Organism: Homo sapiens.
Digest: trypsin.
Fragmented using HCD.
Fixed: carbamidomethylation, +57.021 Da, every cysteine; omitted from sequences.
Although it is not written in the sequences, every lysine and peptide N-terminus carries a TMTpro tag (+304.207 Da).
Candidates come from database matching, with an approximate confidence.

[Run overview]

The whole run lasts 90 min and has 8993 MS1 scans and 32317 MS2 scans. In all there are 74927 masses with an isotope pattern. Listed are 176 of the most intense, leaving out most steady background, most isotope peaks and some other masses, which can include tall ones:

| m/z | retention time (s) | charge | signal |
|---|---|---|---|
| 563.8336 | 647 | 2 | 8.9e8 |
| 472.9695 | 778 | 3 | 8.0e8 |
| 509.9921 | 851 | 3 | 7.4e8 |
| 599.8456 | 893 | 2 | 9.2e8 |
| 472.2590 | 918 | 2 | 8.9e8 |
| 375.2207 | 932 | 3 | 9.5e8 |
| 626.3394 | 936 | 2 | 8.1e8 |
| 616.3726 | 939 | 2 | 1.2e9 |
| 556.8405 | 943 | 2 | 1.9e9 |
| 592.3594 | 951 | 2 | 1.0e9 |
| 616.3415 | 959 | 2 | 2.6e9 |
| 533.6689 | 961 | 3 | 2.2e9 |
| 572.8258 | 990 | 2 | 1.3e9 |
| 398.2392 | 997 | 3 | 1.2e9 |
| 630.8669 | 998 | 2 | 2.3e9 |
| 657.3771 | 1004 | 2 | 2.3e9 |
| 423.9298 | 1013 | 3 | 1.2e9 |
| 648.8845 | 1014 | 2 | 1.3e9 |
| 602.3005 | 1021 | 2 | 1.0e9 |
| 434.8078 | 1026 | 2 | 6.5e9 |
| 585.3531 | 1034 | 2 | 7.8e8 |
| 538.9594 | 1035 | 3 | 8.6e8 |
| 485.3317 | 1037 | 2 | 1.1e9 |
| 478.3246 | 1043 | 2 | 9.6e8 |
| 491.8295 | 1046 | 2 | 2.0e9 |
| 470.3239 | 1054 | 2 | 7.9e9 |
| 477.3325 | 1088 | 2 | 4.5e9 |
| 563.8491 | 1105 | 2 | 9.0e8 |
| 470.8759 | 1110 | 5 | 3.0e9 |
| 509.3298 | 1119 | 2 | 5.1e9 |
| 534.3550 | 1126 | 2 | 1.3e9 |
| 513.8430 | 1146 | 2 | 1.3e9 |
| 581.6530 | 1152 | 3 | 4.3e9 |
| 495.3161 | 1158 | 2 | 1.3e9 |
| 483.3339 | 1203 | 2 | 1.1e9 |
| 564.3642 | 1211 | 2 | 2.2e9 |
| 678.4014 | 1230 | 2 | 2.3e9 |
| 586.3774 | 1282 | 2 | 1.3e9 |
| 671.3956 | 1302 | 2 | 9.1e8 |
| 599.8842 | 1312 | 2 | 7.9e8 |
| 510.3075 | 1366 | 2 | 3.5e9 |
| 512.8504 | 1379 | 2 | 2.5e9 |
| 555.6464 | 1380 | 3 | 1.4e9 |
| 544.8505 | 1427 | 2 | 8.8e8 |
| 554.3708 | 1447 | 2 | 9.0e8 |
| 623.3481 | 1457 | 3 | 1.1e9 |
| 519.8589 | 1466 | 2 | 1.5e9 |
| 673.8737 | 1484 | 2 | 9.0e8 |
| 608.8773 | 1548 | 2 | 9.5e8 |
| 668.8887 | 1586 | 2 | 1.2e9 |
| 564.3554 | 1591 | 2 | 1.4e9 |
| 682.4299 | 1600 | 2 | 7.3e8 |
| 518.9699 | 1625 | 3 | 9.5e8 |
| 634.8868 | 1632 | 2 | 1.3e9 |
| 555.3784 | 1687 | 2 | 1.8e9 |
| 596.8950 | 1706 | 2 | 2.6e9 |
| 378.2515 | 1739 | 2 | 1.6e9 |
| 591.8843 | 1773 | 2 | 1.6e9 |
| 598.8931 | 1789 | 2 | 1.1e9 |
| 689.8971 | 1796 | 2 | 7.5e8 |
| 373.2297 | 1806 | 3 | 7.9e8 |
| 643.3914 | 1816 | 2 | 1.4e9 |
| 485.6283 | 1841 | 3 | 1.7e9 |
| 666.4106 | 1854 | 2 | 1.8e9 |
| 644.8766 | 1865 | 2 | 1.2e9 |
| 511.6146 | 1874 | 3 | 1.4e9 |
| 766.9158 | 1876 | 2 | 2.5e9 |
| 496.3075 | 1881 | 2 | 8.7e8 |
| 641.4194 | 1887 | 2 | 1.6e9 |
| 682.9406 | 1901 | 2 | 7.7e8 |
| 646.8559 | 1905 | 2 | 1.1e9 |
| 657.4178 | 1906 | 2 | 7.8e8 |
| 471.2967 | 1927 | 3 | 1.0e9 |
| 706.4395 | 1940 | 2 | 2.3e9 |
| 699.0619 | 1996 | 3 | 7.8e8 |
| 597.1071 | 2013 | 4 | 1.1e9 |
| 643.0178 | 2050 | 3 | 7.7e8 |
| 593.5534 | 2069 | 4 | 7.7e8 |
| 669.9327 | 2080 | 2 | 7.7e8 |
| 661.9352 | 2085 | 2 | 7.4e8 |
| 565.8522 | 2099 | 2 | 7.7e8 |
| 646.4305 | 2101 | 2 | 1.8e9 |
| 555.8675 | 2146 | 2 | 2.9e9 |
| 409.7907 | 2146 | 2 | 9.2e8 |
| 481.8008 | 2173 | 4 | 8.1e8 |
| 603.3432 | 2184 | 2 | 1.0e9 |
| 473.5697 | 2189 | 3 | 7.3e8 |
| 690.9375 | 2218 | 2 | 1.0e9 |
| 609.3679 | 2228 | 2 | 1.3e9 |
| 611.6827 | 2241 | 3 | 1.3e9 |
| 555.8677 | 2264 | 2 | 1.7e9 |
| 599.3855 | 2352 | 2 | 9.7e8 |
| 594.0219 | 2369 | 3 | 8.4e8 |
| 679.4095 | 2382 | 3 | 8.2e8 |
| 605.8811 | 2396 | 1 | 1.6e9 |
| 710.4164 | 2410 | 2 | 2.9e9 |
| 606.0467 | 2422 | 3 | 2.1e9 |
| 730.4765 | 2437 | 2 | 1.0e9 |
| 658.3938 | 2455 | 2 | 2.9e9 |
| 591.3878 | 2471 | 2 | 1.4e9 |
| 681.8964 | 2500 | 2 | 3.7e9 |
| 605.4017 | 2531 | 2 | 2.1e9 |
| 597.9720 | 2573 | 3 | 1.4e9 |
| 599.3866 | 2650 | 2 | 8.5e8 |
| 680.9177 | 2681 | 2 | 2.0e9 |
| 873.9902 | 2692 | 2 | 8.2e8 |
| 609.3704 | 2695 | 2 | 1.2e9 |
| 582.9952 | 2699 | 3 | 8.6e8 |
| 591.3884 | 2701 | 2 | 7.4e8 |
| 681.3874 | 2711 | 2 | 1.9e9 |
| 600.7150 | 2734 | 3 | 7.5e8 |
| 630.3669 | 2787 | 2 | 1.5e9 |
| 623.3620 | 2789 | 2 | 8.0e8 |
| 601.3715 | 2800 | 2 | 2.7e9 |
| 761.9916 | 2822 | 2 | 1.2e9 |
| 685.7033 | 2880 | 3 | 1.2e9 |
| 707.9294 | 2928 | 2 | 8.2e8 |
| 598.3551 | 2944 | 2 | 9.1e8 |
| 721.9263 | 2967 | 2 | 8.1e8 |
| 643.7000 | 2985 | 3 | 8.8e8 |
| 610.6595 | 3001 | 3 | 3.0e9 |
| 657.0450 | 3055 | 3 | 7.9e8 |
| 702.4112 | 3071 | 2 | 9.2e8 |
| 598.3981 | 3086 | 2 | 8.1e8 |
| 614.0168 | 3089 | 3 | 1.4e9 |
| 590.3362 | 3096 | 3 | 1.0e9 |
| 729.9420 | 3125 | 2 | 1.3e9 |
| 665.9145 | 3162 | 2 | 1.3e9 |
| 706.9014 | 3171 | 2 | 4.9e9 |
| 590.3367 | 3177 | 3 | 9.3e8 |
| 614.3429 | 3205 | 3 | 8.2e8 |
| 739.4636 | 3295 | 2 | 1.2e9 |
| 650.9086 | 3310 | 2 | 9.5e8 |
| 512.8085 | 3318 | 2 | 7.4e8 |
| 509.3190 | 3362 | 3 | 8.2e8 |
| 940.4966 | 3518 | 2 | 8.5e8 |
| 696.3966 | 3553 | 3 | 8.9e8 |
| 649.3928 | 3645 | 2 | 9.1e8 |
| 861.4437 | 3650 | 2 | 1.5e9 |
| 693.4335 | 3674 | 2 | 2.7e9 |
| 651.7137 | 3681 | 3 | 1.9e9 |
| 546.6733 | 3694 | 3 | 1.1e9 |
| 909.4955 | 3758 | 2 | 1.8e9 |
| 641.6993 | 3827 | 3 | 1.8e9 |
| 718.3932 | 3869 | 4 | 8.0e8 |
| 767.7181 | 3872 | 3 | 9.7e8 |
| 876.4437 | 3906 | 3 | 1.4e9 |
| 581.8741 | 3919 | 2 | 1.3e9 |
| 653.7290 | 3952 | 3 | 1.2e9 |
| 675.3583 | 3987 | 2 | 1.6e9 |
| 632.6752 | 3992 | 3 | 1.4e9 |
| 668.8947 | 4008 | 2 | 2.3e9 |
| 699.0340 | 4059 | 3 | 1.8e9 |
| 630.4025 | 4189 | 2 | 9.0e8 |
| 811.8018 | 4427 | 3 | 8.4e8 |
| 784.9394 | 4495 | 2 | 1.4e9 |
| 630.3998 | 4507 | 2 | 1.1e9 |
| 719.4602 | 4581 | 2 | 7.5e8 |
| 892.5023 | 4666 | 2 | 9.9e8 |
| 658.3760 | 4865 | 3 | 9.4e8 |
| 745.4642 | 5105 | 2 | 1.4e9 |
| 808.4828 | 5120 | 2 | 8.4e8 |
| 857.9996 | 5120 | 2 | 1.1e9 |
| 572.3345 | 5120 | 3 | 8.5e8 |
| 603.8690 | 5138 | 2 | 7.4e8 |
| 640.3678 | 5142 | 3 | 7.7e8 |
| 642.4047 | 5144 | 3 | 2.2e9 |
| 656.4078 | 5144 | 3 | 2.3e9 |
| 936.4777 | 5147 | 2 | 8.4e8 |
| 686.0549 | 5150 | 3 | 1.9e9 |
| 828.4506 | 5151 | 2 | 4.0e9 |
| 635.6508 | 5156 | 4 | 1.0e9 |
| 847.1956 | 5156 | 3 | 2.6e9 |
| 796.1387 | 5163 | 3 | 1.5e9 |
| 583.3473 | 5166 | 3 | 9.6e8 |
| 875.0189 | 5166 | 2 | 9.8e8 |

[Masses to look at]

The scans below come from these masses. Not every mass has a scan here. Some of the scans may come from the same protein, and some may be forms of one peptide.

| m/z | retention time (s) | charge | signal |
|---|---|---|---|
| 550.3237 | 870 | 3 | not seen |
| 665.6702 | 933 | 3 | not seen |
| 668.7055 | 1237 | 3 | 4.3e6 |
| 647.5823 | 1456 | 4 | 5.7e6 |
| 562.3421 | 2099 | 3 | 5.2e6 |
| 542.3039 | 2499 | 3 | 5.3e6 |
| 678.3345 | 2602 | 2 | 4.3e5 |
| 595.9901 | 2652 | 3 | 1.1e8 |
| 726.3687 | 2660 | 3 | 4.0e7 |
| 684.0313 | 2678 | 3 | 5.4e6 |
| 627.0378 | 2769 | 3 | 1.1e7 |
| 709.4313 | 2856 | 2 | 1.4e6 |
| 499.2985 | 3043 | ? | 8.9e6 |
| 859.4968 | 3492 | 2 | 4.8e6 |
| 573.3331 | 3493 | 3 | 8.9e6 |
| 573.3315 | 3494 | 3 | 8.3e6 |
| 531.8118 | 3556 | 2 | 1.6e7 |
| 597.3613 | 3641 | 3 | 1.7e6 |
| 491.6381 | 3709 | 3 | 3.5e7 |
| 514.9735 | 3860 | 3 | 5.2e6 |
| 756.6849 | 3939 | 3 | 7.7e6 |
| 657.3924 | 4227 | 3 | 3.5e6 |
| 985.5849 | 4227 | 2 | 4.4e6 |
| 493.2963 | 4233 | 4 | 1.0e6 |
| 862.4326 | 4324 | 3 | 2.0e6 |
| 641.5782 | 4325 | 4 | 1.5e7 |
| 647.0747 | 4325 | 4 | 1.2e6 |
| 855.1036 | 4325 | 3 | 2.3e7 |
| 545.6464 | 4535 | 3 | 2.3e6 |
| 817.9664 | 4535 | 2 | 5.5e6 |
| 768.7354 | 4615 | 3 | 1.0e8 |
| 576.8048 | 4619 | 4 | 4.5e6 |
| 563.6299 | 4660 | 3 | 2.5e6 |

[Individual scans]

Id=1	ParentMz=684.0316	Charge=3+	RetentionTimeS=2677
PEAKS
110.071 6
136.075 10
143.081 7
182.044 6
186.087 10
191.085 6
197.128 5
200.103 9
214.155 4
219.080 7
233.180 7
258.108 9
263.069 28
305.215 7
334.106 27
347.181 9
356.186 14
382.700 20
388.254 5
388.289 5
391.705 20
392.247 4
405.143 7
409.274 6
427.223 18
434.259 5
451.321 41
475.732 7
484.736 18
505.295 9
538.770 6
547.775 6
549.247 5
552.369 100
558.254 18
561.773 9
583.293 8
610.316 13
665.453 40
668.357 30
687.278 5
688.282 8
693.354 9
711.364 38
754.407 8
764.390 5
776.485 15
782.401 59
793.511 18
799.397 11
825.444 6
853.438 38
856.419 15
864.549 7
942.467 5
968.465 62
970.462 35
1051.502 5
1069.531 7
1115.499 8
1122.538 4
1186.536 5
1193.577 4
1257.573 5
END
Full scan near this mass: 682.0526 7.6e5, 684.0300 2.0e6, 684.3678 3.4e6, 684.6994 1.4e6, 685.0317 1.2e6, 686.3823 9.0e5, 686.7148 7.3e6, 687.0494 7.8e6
Peaks accounted for: y1 451.321; y2 552.369; y3 665.453; y4 793.511; y5 864.549; b1 392.247; b2 610.316; b3 711.364; b4 782.401; b5 853.438; b6 968.465; b7 1115.499; b8 1186.536; b9 1257.573; y4-NH3 776.485; y4-H2O²⁺ 388.254; b3-H2O 693.354; b4-H2O 764.390; b7-CH4SO 1051.502; b8-CH4SO 1122.538; b9-CH4SO 1193.577; a4 754.407; a5 825.444; internal-AA 143.081; internal-M[Oxidation]A-CO 191.085; internal-AQ 200.103; internal-M[Oxidation]A 219.080; internal-AAD 258.108; internal-DM[Oxidation] 263.069; internal-ADM[Oxidation] 334.106; internal-AADM[Oxidation] 405.143; tag ion 305.215
Putative peptide: SW[Dioxidation]TAADM[Oxidation]AAQITK [90%]
Source protein: HLA class I histocompatibility antigen, A alpha chain (HLA-A, P04439) (or a close relative)

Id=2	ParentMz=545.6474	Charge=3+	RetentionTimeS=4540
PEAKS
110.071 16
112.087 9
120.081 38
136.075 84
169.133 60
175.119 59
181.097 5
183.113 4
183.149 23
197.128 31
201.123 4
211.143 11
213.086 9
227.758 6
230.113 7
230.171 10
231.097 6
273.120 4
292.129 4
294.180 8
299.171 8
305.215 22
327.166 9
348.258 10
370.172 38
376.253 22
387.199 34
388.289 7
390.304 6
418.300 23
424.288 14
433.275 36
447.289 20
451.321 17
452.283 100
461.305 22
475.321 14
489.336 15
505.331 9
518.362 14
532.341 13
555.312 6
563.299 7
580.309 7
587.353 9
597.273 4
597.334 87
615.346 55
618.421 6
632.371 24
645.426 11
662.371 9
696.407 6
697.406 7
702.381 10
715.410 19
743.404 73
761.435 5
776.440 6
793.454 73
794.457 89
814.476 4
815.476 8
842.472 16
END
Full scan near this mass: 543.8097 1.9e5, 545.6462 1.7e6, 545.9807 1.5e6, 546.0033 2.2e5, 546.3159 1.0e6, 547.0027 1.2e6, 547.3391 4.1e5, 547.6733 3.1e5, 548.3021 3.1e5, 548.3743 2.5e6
Peaks accounted for: y1 175.119; y3 387.199; y5 597.334; y5²⁺ 299.171; y6 696.407; y7 793.454; b1 452.283; b2 615.346; b3 743.404; b4 842.472; y2-NH3 273.120; y3-NH3 370.172; y5-NH3 580.309; a1 424.288; a2 587.353; a3 715.410; a4 814.476; internal-VP-CO 169.133; internal-PL-CO 183.149; internal-VP 197.128; internal-PL 211.143; internal-PD 213.086; internal-YQ 292.129; internal-PVP 294.180; imm(R-NH3) 112.087; imm(F) 120.081; imm(Y) 136.075; tag ion 305.215
Putative peptide: FYQVPVPLPDR [99%]
Source protein: Small ribosomal subunit protein uS7m (MRPS7, Q9Y2R9)

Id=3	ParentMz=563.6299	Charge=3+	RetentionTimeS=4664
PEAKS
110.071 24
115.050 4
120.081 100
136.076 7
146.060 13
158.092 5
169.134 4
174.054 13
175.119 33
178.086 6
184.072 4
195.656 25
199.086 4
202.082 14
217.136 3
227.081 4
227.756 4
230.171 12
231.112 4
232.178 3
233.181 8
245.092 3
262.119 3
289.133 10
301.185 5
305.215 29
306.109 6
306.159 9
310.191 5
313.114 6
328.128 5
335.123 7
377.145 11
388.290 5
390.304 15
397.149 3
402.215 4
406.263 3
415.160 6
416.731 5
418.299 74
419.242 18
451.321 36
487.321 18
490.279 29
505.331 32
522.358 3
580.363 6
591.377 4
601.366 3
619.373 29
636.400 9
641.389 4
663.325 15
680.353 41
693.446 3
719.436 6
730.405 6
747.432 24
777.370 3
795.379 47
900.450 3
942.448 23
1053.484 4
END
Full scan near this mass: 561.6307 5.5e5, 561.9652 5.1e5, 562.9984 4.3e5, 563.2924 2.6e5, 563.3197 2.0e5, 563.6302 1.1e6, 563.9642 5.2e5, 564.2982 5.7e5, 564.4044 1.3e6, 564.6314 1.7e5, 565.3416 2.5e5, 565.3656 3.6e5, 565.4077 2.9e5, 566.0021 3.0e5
Peaks accounted for: no assignments
Putative peptide: not identified

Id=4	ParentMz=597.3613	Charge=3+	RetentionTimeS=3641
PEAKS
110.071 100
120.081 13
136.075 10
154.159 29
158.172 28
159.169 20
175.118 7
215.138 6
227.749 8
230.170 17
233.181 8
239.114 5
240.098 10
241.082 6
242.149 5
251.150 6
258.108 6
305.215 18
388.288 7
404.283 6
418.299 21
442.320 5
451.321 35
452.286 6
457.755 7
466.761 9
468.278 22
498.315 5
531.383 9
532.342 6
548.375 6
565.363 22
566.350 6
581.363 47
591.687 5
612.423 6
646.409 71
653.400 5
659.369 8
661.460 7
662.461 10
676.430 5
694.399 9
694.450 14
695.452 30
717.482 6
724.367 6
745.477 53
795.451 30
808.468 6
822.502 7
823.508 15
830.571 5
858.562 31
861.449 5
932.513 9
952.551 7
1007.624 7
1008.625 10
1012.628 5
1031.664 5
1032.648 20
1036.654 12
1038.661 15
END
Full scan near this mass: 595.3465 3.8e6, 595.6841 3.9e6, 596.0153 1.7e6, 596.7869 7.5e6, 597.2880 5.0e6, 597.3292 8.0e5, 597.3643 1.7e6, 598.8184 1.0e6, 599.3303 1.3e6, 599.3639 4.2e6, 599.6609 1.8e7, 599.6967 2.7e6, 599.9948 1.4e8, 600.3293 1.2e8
Peaks accounted for: y1 451.321; y2 565.363; y4 795.451; y5 932.513; y5²⁺ 466.761; b1 418.299; b2 531.383; b3 646.409; b4 745.477; b5 858.562; b6²⁺ 498.315; y5-H2O²⁺ 457.755; a4 717.482; a5 830.571; parent-NH3³⁺ 591.687; internal-HT 239.114; internal-IH 251.150; imm(H) 110.071; tag ion 305.215
Putative peptide: LLDVIHTENK [99%]
Source protein: Cyclin-dependent kinase 2 (CDK2, P24941)

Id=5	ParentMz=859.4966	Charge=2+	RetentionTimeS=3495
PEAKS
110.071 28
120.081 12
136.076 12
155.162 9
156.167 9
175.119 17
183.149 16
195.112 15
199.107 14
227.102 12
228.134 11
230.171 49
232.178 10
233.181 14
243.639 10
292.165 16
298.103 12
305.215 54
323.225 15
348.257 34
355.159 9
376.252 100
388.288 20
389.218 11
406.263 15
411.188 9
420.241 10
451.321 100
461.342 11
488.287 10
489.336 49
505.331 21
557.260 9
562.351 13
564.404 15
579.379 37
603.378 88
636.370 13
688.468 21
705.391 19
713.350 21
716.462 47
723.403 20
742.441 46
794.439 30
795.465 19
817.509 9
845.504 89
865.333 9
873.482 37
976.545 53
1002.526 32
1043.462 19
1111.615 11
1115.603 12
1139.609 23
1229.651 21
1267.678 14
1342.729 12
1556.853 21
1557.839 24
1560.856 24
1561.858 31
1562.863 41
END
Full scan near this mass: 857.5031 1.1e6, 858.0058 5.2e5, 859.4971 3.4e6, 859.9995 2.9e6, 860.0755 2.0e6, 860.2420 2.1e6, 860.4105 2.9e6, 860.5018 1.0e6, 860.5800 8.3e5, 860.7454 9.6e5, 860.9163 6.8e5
Peaks accounted for: y1 451.321; y2 579.379; y3 742.441; y4 873.482; y5 1002.526; y6 1115.603; y7 1229.651; y8 1342.729; b1 376.252; b2 489.336; b3 603.378; b4 716.462; b5 845.504; b6 976.545; b7 1139.609; b8 1267.678; y2-NH3 562.351; a1 348.257; a2 461.342; a4 688.468; a5 817.509; a7 1111.615; internal-IN 228.134; imm(Y) 136.076; tag ion 305.215
Putative peptide: AINIEMYQK [99%]
Source protein: RUN and FYVE domain-containing protein 2 (RUFY2, Q8WXA3)

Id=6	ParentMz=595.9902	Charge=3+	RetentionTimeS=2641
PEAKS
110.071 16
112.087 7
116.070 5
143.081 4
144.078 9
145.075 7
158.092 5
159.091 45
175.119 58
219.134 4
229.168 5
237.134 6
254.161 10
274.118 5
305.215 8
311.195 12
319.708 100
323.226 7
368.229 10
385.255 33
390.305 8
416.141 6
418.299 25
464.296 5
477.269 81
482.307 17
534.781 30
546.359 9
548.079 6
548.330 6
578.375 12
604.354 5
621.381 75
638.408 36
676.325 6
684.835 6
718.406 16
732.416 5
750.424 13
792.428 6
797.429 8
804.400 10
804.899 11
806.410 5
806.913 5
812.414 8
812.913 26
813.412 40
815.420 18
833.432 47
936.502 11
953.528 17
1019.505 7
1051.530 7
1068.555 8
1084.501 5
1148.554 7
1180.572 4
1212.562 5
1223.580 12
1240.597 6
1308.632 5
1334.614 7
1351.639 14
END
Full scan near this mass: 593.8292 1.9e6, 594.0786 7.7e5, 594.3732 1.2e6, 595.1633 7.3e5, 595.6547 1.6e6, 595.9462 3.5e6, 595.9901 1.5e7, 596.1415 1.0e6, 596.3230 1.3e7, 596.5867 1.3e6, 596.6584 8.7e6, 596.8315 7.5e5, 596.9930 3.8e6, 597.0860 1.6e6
Peaks accounted for: y1 175.119; y3 385.255; y5 638.408; y5²⁺ 319.708; y7 953.528; y7²⁺ 477.269; y8 1068.555; y8²⁺ 534.781; y10 1240.597; y11²⁺ 684.835; b1 418.299; b2 546.359; b4 718.406; b5 833.432; b6 1019.505; b7 1148.554; y1-NH3 158.092; y3-NH3 368.229; y5-NH3 621.381; y5-NH3²⁺ 311.195; y6-NH3 750.424; y7-NH3 936.502; y8-NH3 1051.530; y10-NH3 1223.580; y11-NH3 1351.639; y11-NH3²⁺ 676.325; b5-H2O 815.420; a1 390.305; internal-PR 254.161; internal-QGDD 416.141; internal-PRPL 464.296; imm(R-NH3) 112.087; imm(W) 159.091; tag ion 305.215
Putative peptide: IQGDDWEPRPLR [99%]
Source protein: BAG family molecular chaperone regulator 3 (BAG3, O95817)

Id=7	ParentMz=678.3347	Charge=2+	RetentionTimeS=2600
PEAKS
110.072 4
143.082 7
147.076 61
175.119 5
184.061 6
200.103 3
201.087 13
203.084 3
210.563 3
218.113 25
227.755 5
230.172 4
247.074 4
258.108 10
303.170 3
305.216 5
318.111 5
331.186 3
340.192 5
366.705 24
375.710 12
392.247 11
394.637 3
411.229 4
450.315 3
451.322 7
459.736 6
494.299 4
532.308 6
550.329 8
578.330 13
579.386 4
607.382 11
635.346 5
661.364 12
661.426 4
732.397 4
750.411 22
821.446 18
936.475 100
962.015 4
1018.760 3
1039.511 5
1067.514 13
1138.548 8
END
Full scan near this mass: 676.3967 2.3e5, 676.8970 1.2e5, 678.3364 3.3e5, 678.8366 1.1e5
Peaks accounted for: y1 147.076; y2 218.113; b1 392.247; b2 578.330; b4 750.411; b5 821.446; b6 936.475; b7 1067.514; b8 1138.548; y2-H2O 200.103; y2-NH3 201.087; b3-H2O 661.364; b4-H2O 732.397; a2 550.329; internal-AA 143.082; internal-MA 203.084; internal-DM 247.074; internal-AAD 258.108; internal-ADM 318.111; tag ion 305.216
Putative peptide: SWTAADMAAQ [99%]
Source protein: HLA class I histocompatibility antigen, A alpha chain (HLA-A, P04439) (or a close relative)

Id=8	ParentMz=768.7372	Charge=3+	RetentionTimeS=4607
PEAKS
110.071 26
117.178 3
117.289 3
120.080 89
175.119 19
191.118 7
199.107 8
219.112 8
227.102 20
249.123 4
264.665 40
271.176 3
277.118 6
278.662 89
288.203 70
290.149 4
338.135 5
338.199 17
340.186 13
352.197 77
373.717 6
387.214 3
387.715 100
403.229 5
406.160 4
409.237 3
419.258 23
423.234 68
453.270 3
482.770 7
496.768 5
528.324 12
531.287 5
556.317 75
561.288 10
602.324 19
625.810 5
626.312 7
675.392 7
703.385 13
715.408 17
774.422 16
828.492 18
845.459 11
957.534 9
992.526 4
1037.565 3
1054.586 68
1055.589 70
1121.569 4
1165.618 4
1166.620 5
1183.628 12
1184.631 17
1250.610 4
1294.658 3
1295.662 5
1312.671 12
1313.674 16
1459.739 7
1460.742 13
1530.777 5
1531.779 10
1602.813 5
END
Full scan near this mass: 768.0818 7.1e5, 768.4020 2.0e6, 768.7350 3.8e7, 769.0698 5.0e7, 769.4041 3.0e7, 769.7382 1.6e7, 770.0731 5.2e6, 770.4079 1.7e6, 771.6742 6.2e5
Peaks accounted for: y1 175.119; y2 288.203; y3 403.229; y4 531.287; y5 602.324; y6 715.408; y7 828.492; y8 957.534; y9 1054.586; y10 1183.628; y11 1312.671; y12 1459.739; y13 1530.777; b2 419.258; b3 556.317; b3²⁺ 278.662; b4 703.385; b4²⁺ 352.197; b5 774.422; b5²⁺ 387.715; b6 845.459; b6²⁺ 423.234; b7 992.526; b7²⁺ 496.768; b8 1121.569; b8²⁺ 561.288; b9 1250.610; b9²⁺ 625.810; y2-NH3 271.176; y9-NH3 1037.565; y10-H2O 1165.618; y11-H2O 1294.658; a3 528.324; a4 675.392; internal-FA-CO 191.118; internal-EP-CO 199.107; internal-FA 219.112; internal-EP 227.102; internal-FE-CO 249.123; internal-FE 277.118; internal-FAA 290.149; internal-PEL 340.186; internal-FEE 406.160; internal-PELL 453.270; imm(H) 110.071; imm(F) 120.080; b9²⁺ M+1 626.312; y9 M+1 1055.589; y10-H2O M+1 1166.620; y10 M+1 1184.631; y11-H2O M+1 1295.662; y11 M+1 1313.674
Putative peptide: GGHFAAFEEPELLAQDIR [99%]
Source protein: Epoxide hydrolase 1 (EPHX1, P07099)

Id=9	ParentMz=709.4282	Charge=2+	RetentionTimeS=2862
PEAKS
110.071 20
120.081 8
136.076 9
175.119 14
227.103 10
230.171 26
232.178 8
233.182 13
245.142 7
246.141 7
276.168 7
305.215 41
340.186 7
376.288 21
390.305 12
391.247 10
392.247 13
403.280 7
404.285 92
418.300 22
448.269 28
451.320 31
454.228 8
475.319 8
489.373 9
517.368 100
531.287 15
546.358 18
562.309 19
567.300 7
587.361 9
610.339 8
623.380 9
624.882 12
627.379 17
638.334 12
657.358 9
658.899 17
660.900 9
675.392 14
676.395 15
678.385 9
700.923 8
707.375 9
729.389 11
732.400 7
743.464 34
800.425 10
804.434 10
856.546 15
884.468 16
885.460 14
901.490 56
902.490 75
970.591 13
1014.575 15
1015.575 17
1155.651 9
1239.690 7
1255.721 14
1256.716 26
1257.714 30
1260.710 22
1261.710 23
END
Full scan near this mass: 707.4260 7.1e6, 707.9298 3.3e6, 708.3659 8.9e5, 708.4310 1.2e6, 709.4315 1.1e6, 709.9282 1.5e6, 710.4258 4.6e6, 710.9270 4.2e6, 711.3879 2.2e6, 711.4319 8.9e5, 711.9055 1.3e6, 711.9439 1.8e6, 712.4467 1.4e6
Peaks accounted for: no assignments
Putative peptide: unidentified

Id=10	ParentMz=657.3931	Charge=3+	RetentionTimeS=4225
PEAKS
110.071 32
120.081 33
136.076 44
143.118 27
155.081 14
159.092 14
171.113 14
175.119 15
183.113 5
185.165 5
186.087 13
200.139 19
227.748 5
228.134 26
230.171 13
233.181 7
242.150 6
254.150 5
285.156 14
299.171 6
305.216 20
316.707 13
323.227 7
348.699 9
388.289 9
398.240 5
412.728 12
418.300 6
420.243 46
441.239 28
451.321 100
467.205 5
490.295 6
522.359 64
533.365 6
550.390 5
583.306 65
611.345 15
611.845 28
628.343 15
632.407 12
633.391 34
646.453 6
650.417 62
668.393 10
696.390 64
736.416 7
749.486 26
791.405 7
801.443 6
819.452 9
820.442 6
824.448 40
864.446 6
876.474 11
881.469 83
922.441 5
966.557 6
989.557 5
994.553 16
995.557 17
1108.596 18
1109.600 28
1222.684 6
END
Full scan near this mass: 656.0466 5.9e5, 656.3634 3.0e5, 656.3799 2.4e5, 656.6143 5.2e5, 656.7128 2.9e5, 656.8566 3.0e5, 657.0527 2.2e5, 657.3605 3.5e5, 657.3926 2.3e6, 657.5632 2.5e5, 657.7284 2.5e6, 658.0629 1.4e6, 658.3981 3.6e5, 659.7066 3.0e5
Peaks accounted for: y1 451.321; y2 522.359; y3 650.417; y4 749.486; b1 420.243; b2 583.306; b3 696.390; b4 824.448; b5 881.469; b6 994.553; b7 1108.596; y3-H2O 632.407; y3-NH3 633.391; b5-NH3 864.446; a3 668.393; a6 966.557; internal-GI-CO 143.118; internal-GI 171.113; internal-QG 186.087; internal-IN-CO 200.139; internal-IN 228.134; internal-IQ 242.150; internal-GIN 285.156; internal-IQG 299.171; internal-GINL 398.240; imm(Y) 136.076; tag ion 305.216; b6 M+1 995.557
Putative peptide: N[Deamidated]YIQGINLVQAK [99%]
Source protein: Large ribosomal subunit protein bL12m (MRPL12, P52815)

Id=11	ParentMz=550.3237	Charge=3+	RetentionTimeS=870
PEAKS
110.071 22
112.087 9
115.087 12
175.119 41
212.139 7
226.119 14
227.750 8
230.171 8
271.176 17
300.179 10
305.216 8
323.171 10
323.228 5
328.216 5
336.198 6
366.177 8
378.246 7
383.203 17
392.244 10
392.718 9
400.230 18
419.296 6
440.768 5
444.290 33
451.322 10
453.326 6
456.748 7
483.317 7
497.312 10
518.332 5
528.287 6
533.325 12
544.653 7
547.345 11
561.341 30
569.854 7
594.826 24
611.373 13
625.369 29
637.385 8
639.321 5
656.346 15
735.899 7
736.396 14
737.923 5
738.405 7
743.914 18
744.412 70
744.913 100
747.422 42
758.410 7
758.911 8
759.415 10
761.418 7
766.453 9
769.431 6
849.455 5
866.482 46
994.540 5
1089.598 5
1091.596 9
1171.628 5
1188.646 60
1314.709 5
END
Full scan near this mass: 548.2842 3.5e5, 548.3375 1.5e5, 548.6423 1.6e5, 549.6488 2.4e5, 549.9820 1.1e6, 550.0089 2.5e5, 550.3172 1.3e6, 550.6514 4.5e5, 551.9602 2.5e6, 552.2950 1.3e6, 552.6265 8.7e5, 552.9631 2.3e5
Peaks accounted for: y1 175.119; y3 400.230; y4 528.287; y5 656.346; y6 769.431; y7 866.482; y8 994.540; y9 1091.596; y10 1188.646; y10²⁺ 594.826; b3²⁺ 328.216; b4²⁺ 392.244; b5²⁺ 440.768; b6²⁺ 497.312; b7²⁺ 561.341; b8²⁺ 625.369; b10²⁺ 737.923; y3-NH3 383.203; y5-NH3 639.321; y7-NH3 849.455; y10-NH3 1171.628; b2-NH3²⁺ 271.176; b4-NH3 766.453; parent-NH3³⁺ 544.653; internal-PQ 226.119; internal-PPQ 323.171; imm(R-NH3) 112.087; tag ion 305.216
Putative peptide: RPPQPIQQPQR [99%]
Source protein: Disintegrin and metalloproteinase domain-containing protein 10 (ADAM10, O14672)

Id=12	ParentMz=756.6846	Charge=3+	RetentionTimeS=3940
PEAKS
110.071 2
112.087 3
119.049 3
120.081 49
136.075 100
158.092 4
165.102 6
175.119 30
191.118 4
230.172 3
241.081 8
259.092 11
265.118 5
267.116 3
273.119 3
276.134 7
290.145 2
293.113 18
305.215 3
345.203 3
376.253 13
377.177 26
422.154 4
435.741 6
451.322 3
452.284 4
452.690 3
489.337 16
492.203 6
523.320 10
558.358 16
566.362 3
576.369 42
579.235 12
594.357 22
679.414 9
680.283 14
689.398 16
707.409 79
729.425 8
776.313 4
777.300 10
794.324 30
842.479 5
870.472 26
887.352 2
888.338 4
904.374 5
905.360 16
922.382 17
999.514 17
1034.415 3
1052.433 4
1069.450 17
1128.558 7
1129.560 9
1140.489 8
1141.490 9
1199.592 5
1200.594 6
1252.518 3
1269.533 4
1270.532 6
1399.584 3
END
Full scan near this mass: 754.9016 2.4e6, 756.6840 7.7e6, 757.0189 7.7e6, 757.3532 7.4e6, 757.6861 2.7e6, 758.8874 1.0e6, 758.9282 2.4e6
Peaks accounted for: y1 175.119; y2 290.145; y3 377.177; y4 492.203; y5 579.235; y6 680.283; y7 794.324; y8 922.382; y9 1069.450; y10 1140.489; y11 1269.533; b1 376.253; b2 489.337; b3 576.369; b4 707.409; b5 870.472; b6 999.514; b7 1128.558; b8 1199.592; y1-NH3 158.092; y2-NH3 273.119; y7-H2O 776.313; y7-NH3 777.300; y8-H2O 904.374; y8-NH3 905.360; y8-H2O²⁺ 452.690; y9-NH3 1052.433; y11-NH3 1252.518; b3-H2O 558.358; b4-H2O 689.398; a4 679.414; a5 842.479; internal-EE-H2O 241.081; internal-EE 259.092; internal-YE-CO 265.118; internal-FQ 276.134; internal-YE 293.113; internal-YEE 422.154; imm(R-NH3) 112.087; imm(F) 120.081; imm(Y) 136.075; tag ion 305.215; b7 M+1 1129.560; y10 M+1 1141.490; b8 M+1 1200.594; y11 M+1 1270.532
Putative peptide: ALSMYEEAFQNTSDSDR [99%]
Source protein: Nuclear pore complex protein Nup98-Nup96 (NUP98, P52948)

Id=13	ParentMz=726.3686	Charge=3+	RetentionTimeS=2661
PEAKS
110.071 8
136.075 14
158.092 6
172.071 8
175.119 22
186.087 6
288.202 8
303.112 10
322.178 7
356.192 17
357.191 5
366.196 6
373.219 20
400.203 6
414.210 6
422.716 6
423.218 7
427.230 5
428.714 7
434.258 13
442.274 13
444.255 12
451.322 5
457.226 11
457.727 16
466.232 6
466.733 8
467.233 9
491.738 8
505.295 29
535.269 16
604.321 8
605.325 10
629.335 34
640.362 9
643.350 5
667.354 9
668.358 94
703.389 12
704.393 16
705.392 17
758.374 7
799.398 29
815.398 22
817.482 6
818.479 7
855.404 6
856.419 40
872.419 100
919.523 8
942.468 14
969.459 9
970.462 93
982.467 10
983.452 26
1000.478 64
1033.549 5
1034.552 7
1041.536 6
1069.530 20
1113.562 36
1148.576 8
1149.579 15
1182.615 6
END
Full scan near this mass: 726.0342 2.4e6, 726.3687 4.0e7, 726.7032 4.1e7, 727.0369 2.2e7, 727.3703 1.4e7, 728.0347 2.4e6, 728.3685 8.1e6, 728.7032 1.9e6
Peaks accounted for: y1 175.119; y5 604.321; y6 703.389; b1 442.274; b3 643.350; b3²⁺ 322.178; b5²⁺ 422.716; b6²⁺ 466.232; y1-NH3 158.092; b6-H2O²⁺ 457.226; imm(H) 110.071
Putative peptide: HSNSNSVDDTIVALNMR [90%]
Source protein: Nuclear pore complex protein Nup98-Nup96 (NUP98, P52948)

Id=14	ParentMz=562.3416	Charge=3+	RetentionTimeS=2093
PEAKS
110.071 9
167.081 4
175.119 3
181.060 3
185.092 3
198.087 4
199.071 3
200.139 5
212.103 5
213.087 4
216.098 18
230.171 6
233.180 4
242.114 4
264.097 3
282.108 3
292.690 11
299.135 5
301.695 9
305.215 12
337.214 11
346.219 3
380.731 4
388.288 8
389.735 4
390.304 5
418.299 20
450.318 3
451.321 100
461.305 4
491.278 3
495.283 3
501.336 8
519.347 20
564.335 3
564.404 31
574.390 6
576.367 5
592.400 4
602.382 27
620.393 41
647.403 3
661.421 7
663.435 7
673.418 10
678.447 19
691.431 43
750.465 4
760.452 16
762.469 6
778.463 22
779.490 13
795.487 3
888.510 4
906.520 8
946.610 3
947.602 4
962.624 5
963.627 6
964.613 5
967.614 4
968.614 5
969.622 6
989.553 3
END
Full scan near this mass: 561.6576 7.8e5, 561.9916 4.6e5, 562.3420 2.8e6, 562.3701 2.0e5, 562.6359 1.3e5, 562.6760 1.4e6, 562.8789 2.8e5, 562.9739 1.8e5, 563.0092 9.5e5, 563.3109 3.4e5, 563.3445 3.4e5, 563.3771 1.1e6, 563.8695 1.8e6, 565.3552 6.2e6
Peaks accounted for: y1 451.321; y2 564.404; y3 678.447; y4 779.490; b1 418.299; b2 519.347; b3 620.393; b4 691.431; b5 778.463; b6 906.520; y3-NH3 661.421; y4-NH3 762.469; b2-H2O 501.336; b3-H2O 602.382; b4-H2O 673.418; b5-H2O 760.452; b6-H2O 888.510; b7-H2O 989.553; a1 390.304; a3 592.400; a4 663.435; a5 750.465; internal-SQ-H2O 198.087; internal-SQ 216.098; tag ion 305.215
Putative peptide: LTTASQTNIK [99%]
Source protein: U3 small nucleolar RNA-associated protein NOL7 (NOL7, Q9UMY1)

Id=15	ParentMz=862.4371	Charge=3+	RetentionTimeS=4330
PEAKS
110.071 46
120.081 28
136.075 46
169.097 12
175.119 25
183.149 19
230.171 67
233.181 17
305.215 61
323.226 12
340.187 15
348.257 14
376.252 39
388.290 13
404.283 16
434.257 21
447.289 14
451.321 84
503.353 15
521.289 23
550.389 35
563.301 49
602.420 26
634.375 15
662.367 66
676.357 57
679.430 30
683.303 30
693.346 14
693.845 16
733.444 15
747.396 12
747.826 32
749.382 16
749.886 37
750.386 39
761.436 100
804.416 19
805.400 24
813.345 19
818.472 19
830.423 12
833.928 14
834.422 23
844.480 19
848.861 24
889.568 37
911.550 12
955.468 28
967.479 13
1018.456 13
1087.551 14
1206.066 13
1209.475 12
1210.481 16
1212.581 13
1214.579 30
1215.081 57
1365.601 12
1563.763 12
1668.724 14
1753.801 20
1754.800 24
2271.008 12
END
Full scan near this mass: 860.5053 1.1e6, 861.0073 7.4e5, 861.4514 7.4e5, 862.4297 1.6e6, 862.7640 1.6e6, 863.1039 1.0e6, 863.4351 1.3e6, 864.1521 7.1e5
Peaks accounted for: y1 451.321; y2 550.389; y3 679.430; y5 889.568; y14²⁺ 955.468; b1 376.252; b2 447.289; b4 676.357; b5 747.396; b6 804.416; b7 967.479; b10 1365.601; a1 348.257; internal-PIE 340.187; imm(F) 120.081; imm(Y) 136.075; tag ion 305.215
Putative peptide: AANDAGYFNDEMAPIEVK and a sodium ion in place of a proton (+21.982 Da), position not fixed by the fragments [90%]
Source protein: 3-ketoacyl-CoA thiolase, mitochondrial (ACAA2, P42765)

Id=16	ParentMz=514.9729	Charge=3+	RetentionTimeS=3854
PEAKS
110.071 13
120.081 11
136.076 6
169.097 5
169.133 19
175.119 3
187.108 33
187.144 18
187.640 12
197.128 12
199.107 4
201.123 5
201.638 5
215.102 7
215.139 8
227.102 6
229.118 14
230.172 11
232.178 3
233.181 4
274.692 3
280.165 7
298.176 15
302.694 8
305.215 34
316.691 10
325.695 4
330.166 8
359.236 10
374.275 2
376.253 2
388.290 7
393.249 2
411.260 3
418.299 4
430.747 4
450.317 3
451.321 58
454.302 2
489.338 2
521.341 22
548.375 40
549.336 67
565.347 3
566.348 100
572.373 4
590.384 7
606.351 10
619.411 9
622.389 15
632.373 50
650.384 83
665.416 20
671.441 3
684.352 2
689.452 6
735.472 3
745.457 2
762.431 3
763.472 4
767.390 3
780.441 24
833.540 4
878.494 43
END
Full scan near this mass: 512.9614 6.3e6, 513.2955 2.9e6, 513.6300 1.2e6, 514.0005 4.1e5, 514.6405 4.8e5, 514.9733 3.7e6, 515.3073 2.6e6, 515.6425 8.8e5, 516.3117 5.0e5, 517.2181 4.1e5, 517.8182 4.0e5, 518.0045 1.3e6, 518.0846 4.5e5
Peaks accounted for: y1 451.321; y2 566.348; y3 665.416; y4 780.441; b2 549.336; b3 650.384; b4 763.472; b5 878.494; y4-H2O 762.431; b3-H2O 632.373; b4-H2O 745.457; a1 374.275; a2 521.341; a3 622.389; a4 735.472; internal-DV-CO 187.108; internal-TI-CO 187.144; internal-TI-H2O 197.128; internal-ID-CO 201.123; internal-DV 215.102; internal-TI 215.139; internal-ID 229.118; internal-TID 330.166; imm(F) 120.081; tag ion 305.215
Putative peptide: PFTIDVDK [99%]
Source protein: Kinesin-like protein KIF20A (KIF20A, O95235)

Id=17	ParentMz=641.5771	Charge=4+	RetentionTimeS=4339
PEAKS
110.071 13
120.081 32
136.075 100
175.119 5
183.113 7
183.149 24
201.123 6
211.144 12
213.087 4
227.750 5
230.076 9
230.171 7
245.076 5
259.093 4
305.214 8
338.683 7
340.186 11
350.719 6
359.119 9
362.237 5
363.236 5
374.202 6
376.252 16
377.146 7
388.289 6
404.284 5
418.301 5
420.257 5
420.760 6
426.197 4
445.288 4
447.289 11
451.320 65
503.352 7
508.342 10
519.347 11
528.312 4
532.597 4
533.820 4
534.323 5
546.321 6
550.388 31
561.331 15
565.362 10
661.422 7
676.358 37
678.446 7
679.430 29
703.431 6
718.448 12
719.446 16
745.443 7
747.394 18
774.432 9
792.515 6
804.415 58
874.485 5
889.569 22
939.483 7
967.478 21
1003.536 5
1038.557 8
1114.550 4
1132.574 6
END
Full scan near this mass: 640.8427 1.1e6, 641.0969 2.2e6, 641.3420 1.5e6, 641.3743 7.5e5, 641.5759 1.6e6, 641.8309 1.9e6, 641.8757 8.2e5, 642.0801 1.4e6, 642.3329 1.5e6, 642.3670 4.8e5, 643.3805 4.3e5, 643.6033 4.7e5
Compared with scan 15, this peptide measures about 22.01 Da lighter. Shared peaks include that scan's b4, b5, b6, b7, y1, y2, y3 and y5.
Peaks accounted for: y1 451.320; y2 550.388; y3 679.430; y4 792.515; y5 889.569; y5²⁺ 445.288; y7²⁺ 546.321; b1 376.252; b2 447.289; b3 561.331; b4 676.358; b5 747.394; b6 804.415; b7 967.478; b8 1114.550; y3-H2O 661.422; a7 939.483; internal-PI-CO 183.149; internal-PI 211.144; internal-ND 230.076; internal-DE 245.076; internal-PIE 340.186; internal-NDE 359.119; internal-FND 377.146; imm(F) 120.081; imm(Y) 136.075; tag ion 305.214
Putative peptide: AANDAGYFNDEMAPIEVK [90%]
Source protein: 3-ketoacyl-CoA thiolase, mitochondrial (ACAA2, P42765)

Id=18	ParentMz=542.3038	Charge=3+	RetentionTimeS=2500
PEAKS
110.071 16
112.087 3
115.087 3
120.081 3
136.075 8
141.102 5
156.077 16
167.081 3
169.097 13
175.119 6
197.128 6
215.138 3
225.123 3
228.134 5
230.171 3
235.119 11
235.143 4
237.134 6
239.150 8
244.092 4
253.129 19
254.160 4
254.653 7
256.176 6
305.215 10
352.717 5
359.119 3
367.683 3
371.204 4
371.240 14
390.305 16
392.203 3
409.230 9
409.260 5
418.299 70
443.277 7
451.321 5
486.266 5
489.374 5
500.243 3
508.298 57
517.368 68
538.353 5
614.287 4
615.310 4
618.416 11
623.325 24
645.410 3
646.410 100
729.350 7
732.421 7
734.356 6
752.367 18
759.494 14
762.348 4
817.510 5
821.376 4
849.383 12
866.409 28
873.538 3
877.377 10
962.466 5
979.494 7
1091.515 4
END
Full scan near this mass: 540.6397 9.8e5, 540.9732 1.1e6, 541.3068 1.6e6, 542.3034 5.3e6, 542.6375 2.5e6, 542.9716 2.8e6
Peaks accounted for: y1 156.077; y2 253.129; y3 409.230; y4 508.298; y4²⁺ 254.653; y5 623.325; y6 752.367; y7 866.409; y8 979.494; b1 418.299; b2 517.368; b3 646.410; b4 759.494; b5 873.538; y2-H2O 235.119; y3-NH3 392.203; y6-H2O 734.356; y6-H2O²⁺ 367.683; y7-NH3 849.383; y8-NH3 962.466; y9-NH3 1091.515; a1 390.305; a2 489.374; a3 618.416; internal-LN 228.134; internal-NE 244.092; internal-RP 254.160; internal-VR 256.176; internal-NED 359.119; internal-DVR 371.204; internal-EDVR 500.243; imm(H) 110.071; imm(R-NH3) 112.087; tag ion 305.215
Putative peptide: LVELNEDVRPH [99%]
Source protein: CTD small phosphatase-like protein 2 (CTDSPL2, Q05D32)

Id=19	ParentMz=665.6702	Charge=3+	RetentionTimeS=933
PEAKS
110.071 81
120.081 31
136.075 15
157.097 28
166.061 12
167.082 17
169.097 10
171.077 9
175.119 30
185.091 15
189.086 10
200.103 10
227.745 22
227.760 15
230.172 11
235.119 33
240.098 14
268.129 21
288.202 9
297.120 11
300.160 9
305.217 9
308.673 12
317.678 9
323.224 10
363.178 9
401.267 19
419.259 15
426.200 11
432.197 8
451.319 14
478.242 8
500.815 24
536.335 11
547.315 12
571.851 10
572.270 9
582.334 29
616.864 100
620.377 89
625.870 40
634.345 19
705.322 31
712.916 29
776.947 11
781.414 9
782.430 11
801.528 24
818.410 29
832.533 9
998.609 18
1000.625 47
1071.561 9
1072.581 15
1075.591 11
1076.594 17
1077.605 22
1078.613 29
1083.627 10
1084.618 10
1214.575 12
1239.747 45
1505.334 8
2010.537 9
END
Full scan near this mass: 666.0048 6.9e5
Peaks accounted for: y1 175.119; y6 705.322; y7 818.410; y8²⁺ 478.242; y10²⁺ 572.270; y11 1214.575; b1 419.259; b2 547.315; b3 634.345; b4 781.414; imm(H) 110.071; imm(F) 120.081
Putative peptide: NQSFASTHLNQNSSR [99%]
Source protein: Kinesin-like protein KIF20A (KIF20A, O95235)

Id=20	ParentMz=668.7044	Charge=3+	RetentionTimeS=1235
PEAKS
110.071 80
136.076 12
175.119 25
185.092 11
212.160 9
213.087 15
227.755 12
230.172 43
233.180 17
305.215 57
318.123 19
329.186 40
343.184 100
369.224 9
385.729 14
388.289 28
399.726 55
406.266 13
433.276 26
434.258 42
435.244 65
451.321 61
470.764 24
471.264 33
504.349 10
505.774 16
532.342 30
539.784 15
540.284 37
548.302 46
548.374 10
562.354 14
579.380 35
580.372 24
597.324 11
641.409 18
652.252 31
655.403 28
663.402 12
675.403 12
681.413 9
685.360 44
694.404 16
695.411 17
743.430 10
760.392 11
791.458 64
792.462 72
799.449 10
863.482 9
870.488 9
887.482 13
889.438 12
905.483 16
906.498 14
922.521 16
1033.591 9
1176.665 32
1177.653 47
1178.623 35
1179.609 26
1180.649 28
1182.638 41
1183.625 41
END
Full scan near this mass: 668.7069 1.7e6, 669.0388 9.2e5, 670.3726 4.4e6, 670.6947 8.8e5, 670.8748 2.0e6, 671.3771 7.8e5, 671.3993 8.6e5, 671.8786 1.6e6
Peaks accounted for: y1 451.321; y2 579.380; y3 694.404; y4 791.458; b1 434.258; b2 548.302; b3 685.360; b3²⁺ 343.184; b4²⁺ 399.726; b5²⁺ 435.244; b6²⁺ 470.764; y2-NH3 562.354; a1 406.266; imm(H) 110.071; tag ion 305.215
Putative peptide: ENHLAASSVPDQK [99%]
Source protein: Cordon-bleu protein-like 1 (COBLL1, Q53SF7)

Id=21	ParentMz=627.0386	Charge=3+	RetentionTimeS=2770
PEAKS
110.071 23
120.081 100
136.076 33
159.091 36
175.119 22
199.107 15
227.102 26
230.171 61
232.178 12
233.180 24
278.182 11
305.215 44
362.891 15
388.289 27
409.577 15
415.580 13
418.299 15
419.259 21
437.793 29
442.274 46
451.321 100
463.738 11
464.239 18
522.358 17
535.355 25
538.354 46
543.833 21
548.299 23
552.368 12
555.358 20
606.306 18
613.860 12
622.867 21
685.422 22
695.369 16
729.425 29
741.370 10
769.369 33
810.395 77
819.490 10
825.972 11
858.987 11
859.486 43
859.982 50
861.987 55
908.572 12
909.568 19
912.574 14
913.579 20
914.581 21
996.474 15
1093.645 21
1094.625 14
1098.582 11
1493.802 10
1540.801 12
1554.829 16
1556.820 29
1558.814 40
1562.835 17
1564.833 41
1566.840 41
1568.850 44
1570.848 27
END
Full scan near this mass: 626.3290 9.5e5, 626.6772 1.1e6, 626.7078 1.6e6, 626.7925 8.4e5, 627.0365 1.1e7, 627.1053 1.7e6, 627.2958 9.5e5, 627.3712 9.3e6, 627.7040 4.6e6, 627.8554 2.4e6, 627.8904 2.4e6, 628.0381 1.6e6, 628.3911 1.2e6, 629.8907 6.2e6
Peaks accounted for: y1 451.321; y3²⁺ 535.355; b1 419.259; b2 548.299; b3 695.369; b4 810.395; b5 996.474; imm(F) 120.081; imm(W) 159.091; tag ion 305.215
Putative peptide: NEFDWKK [90%]
Source protein: Epoxide hydrolase 1 (EPHX1, P07099)

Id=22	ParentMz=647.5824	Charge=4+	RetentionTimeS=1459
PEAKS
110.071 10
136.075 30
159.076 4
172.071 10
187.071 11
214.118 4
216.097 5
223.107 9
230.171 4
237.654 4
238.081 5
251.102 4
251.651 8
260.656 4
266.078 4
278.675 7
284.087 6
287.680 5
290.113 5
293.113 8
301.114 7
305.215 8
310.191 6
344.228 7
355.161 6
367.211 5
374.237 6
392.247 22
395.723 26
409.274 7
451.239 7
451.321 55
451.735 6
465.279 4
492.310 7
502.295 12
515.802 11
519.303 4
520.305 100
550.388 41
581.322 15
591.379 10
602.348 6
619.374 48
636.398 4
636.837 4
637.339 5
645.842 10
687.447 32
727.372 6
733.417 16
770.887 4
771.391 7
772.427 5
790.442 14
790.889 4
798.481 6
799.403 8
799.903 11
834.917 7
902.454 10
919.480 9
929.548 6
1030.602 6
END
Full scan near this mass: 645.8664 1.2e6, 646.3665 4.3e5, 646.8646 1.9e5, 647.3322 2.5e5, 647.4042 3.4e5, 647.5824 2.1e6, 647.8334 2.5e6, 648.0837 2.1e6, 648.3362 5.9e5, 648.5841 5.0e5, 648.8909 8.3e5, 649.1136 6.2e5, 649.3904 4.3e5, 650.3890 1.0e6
Peaks accounted for: y1 451.321; y2 550.388; y3 687.447; y3²⁺ 344.228; y5 929.548; y5²⁺ 465.279; y6 1030.602; y6²⁺ 515.802; y7²⁺ 581.322; y8²⁺ 645.842; y9²⁺ 727.372; y10²⁺ 770.887; y11²⁺ 799.403; y12²⁺ 834.917; b1 392.247; b2 520.305; b3 619.374; b4 733.417; b5 790.442; b6 919.480; y4-NH3 798.481; y8-H2O²⁺ 636.837; y11-NH3²⁺ 790.889; b2-H2O 502.295; b3-NH3 602.348; b5-H2O 772.427; b6-NH3 902.454; a2 492.310; a3 591.379; internal-GE-CO 159.076; internal-NG 172.071; internal-GE 187.071; internal-VN 214.118; internal-TN 216.097; internal-SY-CO 223.107; internal-SY 251.102; internal-YE 293.113; internal-NGE 301.114; imm(H) 110.071; imm(Y) 136.075; tag ion 305.215; y8-H2O²⁺ M+1 637.339; y10²⁺ M+1 771.391; y11²⁺ M+1 799.903
Putative peptide: SQVNGEAGSYEMTNQHVK [99%]
Source protein: CTD small phosphatase-like protein 2 (CTDSPL2, Q05D32)

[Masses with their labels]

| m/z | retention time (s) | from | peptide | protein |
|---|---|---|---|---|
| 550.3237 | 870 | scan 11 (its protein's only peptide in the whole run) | RPPQPIQQPQR | ADAM10 (rests on one peptide) |
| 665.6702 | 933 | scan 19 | NQSFASTHLNQNSSR | KIF20A |
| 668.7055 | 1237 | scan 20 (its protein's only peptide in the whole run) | ENHLAASSVPDQK | COBLL1 (rests on one peptide) |
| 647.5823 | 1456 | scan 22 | SQVNGEAGSYEMTNQHVK | CTDSPL2 |
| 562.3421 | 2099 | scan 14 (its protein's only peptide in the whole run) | LTTASQTNIK | NOL7 (rests on one peptide) |
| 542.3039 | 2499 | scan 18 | LVELNEDVRPH | CTDSPL2 |
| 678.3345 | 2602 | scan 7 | SWTAADMAAQ | HLA-A (or a close relative) |
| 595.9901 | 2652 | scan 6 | IQGDDWEPRPLR | BAG3 |
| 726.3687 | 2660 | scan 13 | HSNSNSVDDTIVALNMR | NUP98 |
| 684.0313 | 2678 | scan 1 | SW[Dioxidation]TAADM[Oxidation]AAQITK | HLA-A (or a close relative) |
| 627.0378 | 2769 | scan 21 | NEFDWKK | EPHX1 |
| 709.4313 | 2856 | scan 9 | not assigned | - |
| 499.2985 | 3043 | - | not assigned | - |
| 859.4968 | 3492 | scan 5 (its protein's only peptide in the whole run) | AINIEMYQK | RUFY2 (rests on one peptide) |
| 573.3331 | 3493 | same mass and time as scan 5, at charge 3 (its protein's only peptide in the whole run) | AINIEMYQK | RUFY2 (rests on one peptide) |
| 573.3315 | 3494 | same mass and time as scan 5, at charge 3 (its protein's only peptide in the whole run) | AINIEMYQK | RUFY2 (rests on one peptide) |
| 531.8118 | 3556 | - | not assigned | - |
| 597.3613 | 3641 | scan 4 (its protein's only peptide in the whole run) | LLDVIHTENK | CDK2 (rests on one peptide) |
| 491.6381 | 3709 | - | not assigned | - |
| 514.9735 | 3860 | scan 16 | PFTIDVDK | KIF20A |
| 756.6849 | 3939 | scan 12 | ALSMYEEAFQNTSDSDR | NUP98 |
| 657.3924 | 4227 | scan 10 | N[Deamidated]YIQGINLVQAK | MRPL12 |
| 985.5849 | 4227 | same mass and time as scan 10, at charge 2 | N[Deamidated]YIQGINLVQAK | MRPL12 |
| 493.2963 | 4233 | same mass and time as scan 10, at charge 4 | N[Deamidated]YIQGINLVQAK | MRPL12 |
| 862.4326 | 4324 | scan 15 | AANDAGYFNDEMAPIEVK and a sodium ion in place of a proton (+21.982 Da), position not fixed by the fragments | ACAA2 |
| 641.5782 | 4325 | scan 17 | AANDAGYFNDEMAPIEVK | ACAA2 |
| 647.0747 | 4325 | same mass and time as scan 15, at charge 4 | AANDAGYFNDEMAPIEVK plus a sodium ion in place of a proton (+21.982 Da), site not determined | ACAA2 |
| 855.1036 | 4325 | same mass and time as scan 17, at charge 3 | AANDAGYFNDEMAPIEVK | ACAA2 |
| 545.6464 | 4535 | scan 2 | FYQVPVPLPDR | MRPS7 |
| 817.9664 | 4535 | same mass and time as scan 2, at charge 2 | FYQVPVPLPDR | MRPS7 |
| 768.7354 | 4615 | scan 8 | GGHFAAFEEPELLAQDIR | EPHX1 |
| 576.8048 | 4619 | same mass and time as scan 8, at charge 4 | GGHFAAFEEPELLAQDIR | EPHX1 |
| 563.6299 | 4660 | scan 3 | not assigned | - |

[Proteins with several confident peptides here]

- Scans 1 and 7: 2 peptides of HLA class I histocompatibility antigen, A alpha chain (HLA-A, P04439). These scans cover residues 156-168 of its 365 residues. Each could also come from a close relative.
- Scans 8 and 21: 2 peptides of Epoxide hydrolase 1 (EPHX1, P07099). These scans cover residues 99-105 and 429-446 of its 455 residues.
- Scans 12 and 13: 2 peptides of Nuclear pore complex protein Nup98-Nup96 (NUP98, P52948). These scans cover residues 678-694 and 1445-1461 of its 1817 residues.
- Scans 16 and 19: 2 peptides of Kinesin-like protein KIF20A (KIF20A, O95235). These scans cover residues 365-379 and 725-732 of its 890 residues.
- Scans 18 and 22: 2 peptides of CTD small phosphatase-like protein 2 (CTDSPL2, Q05D32). These scans cover residues 104-121 and 442-452 of its 466 residues.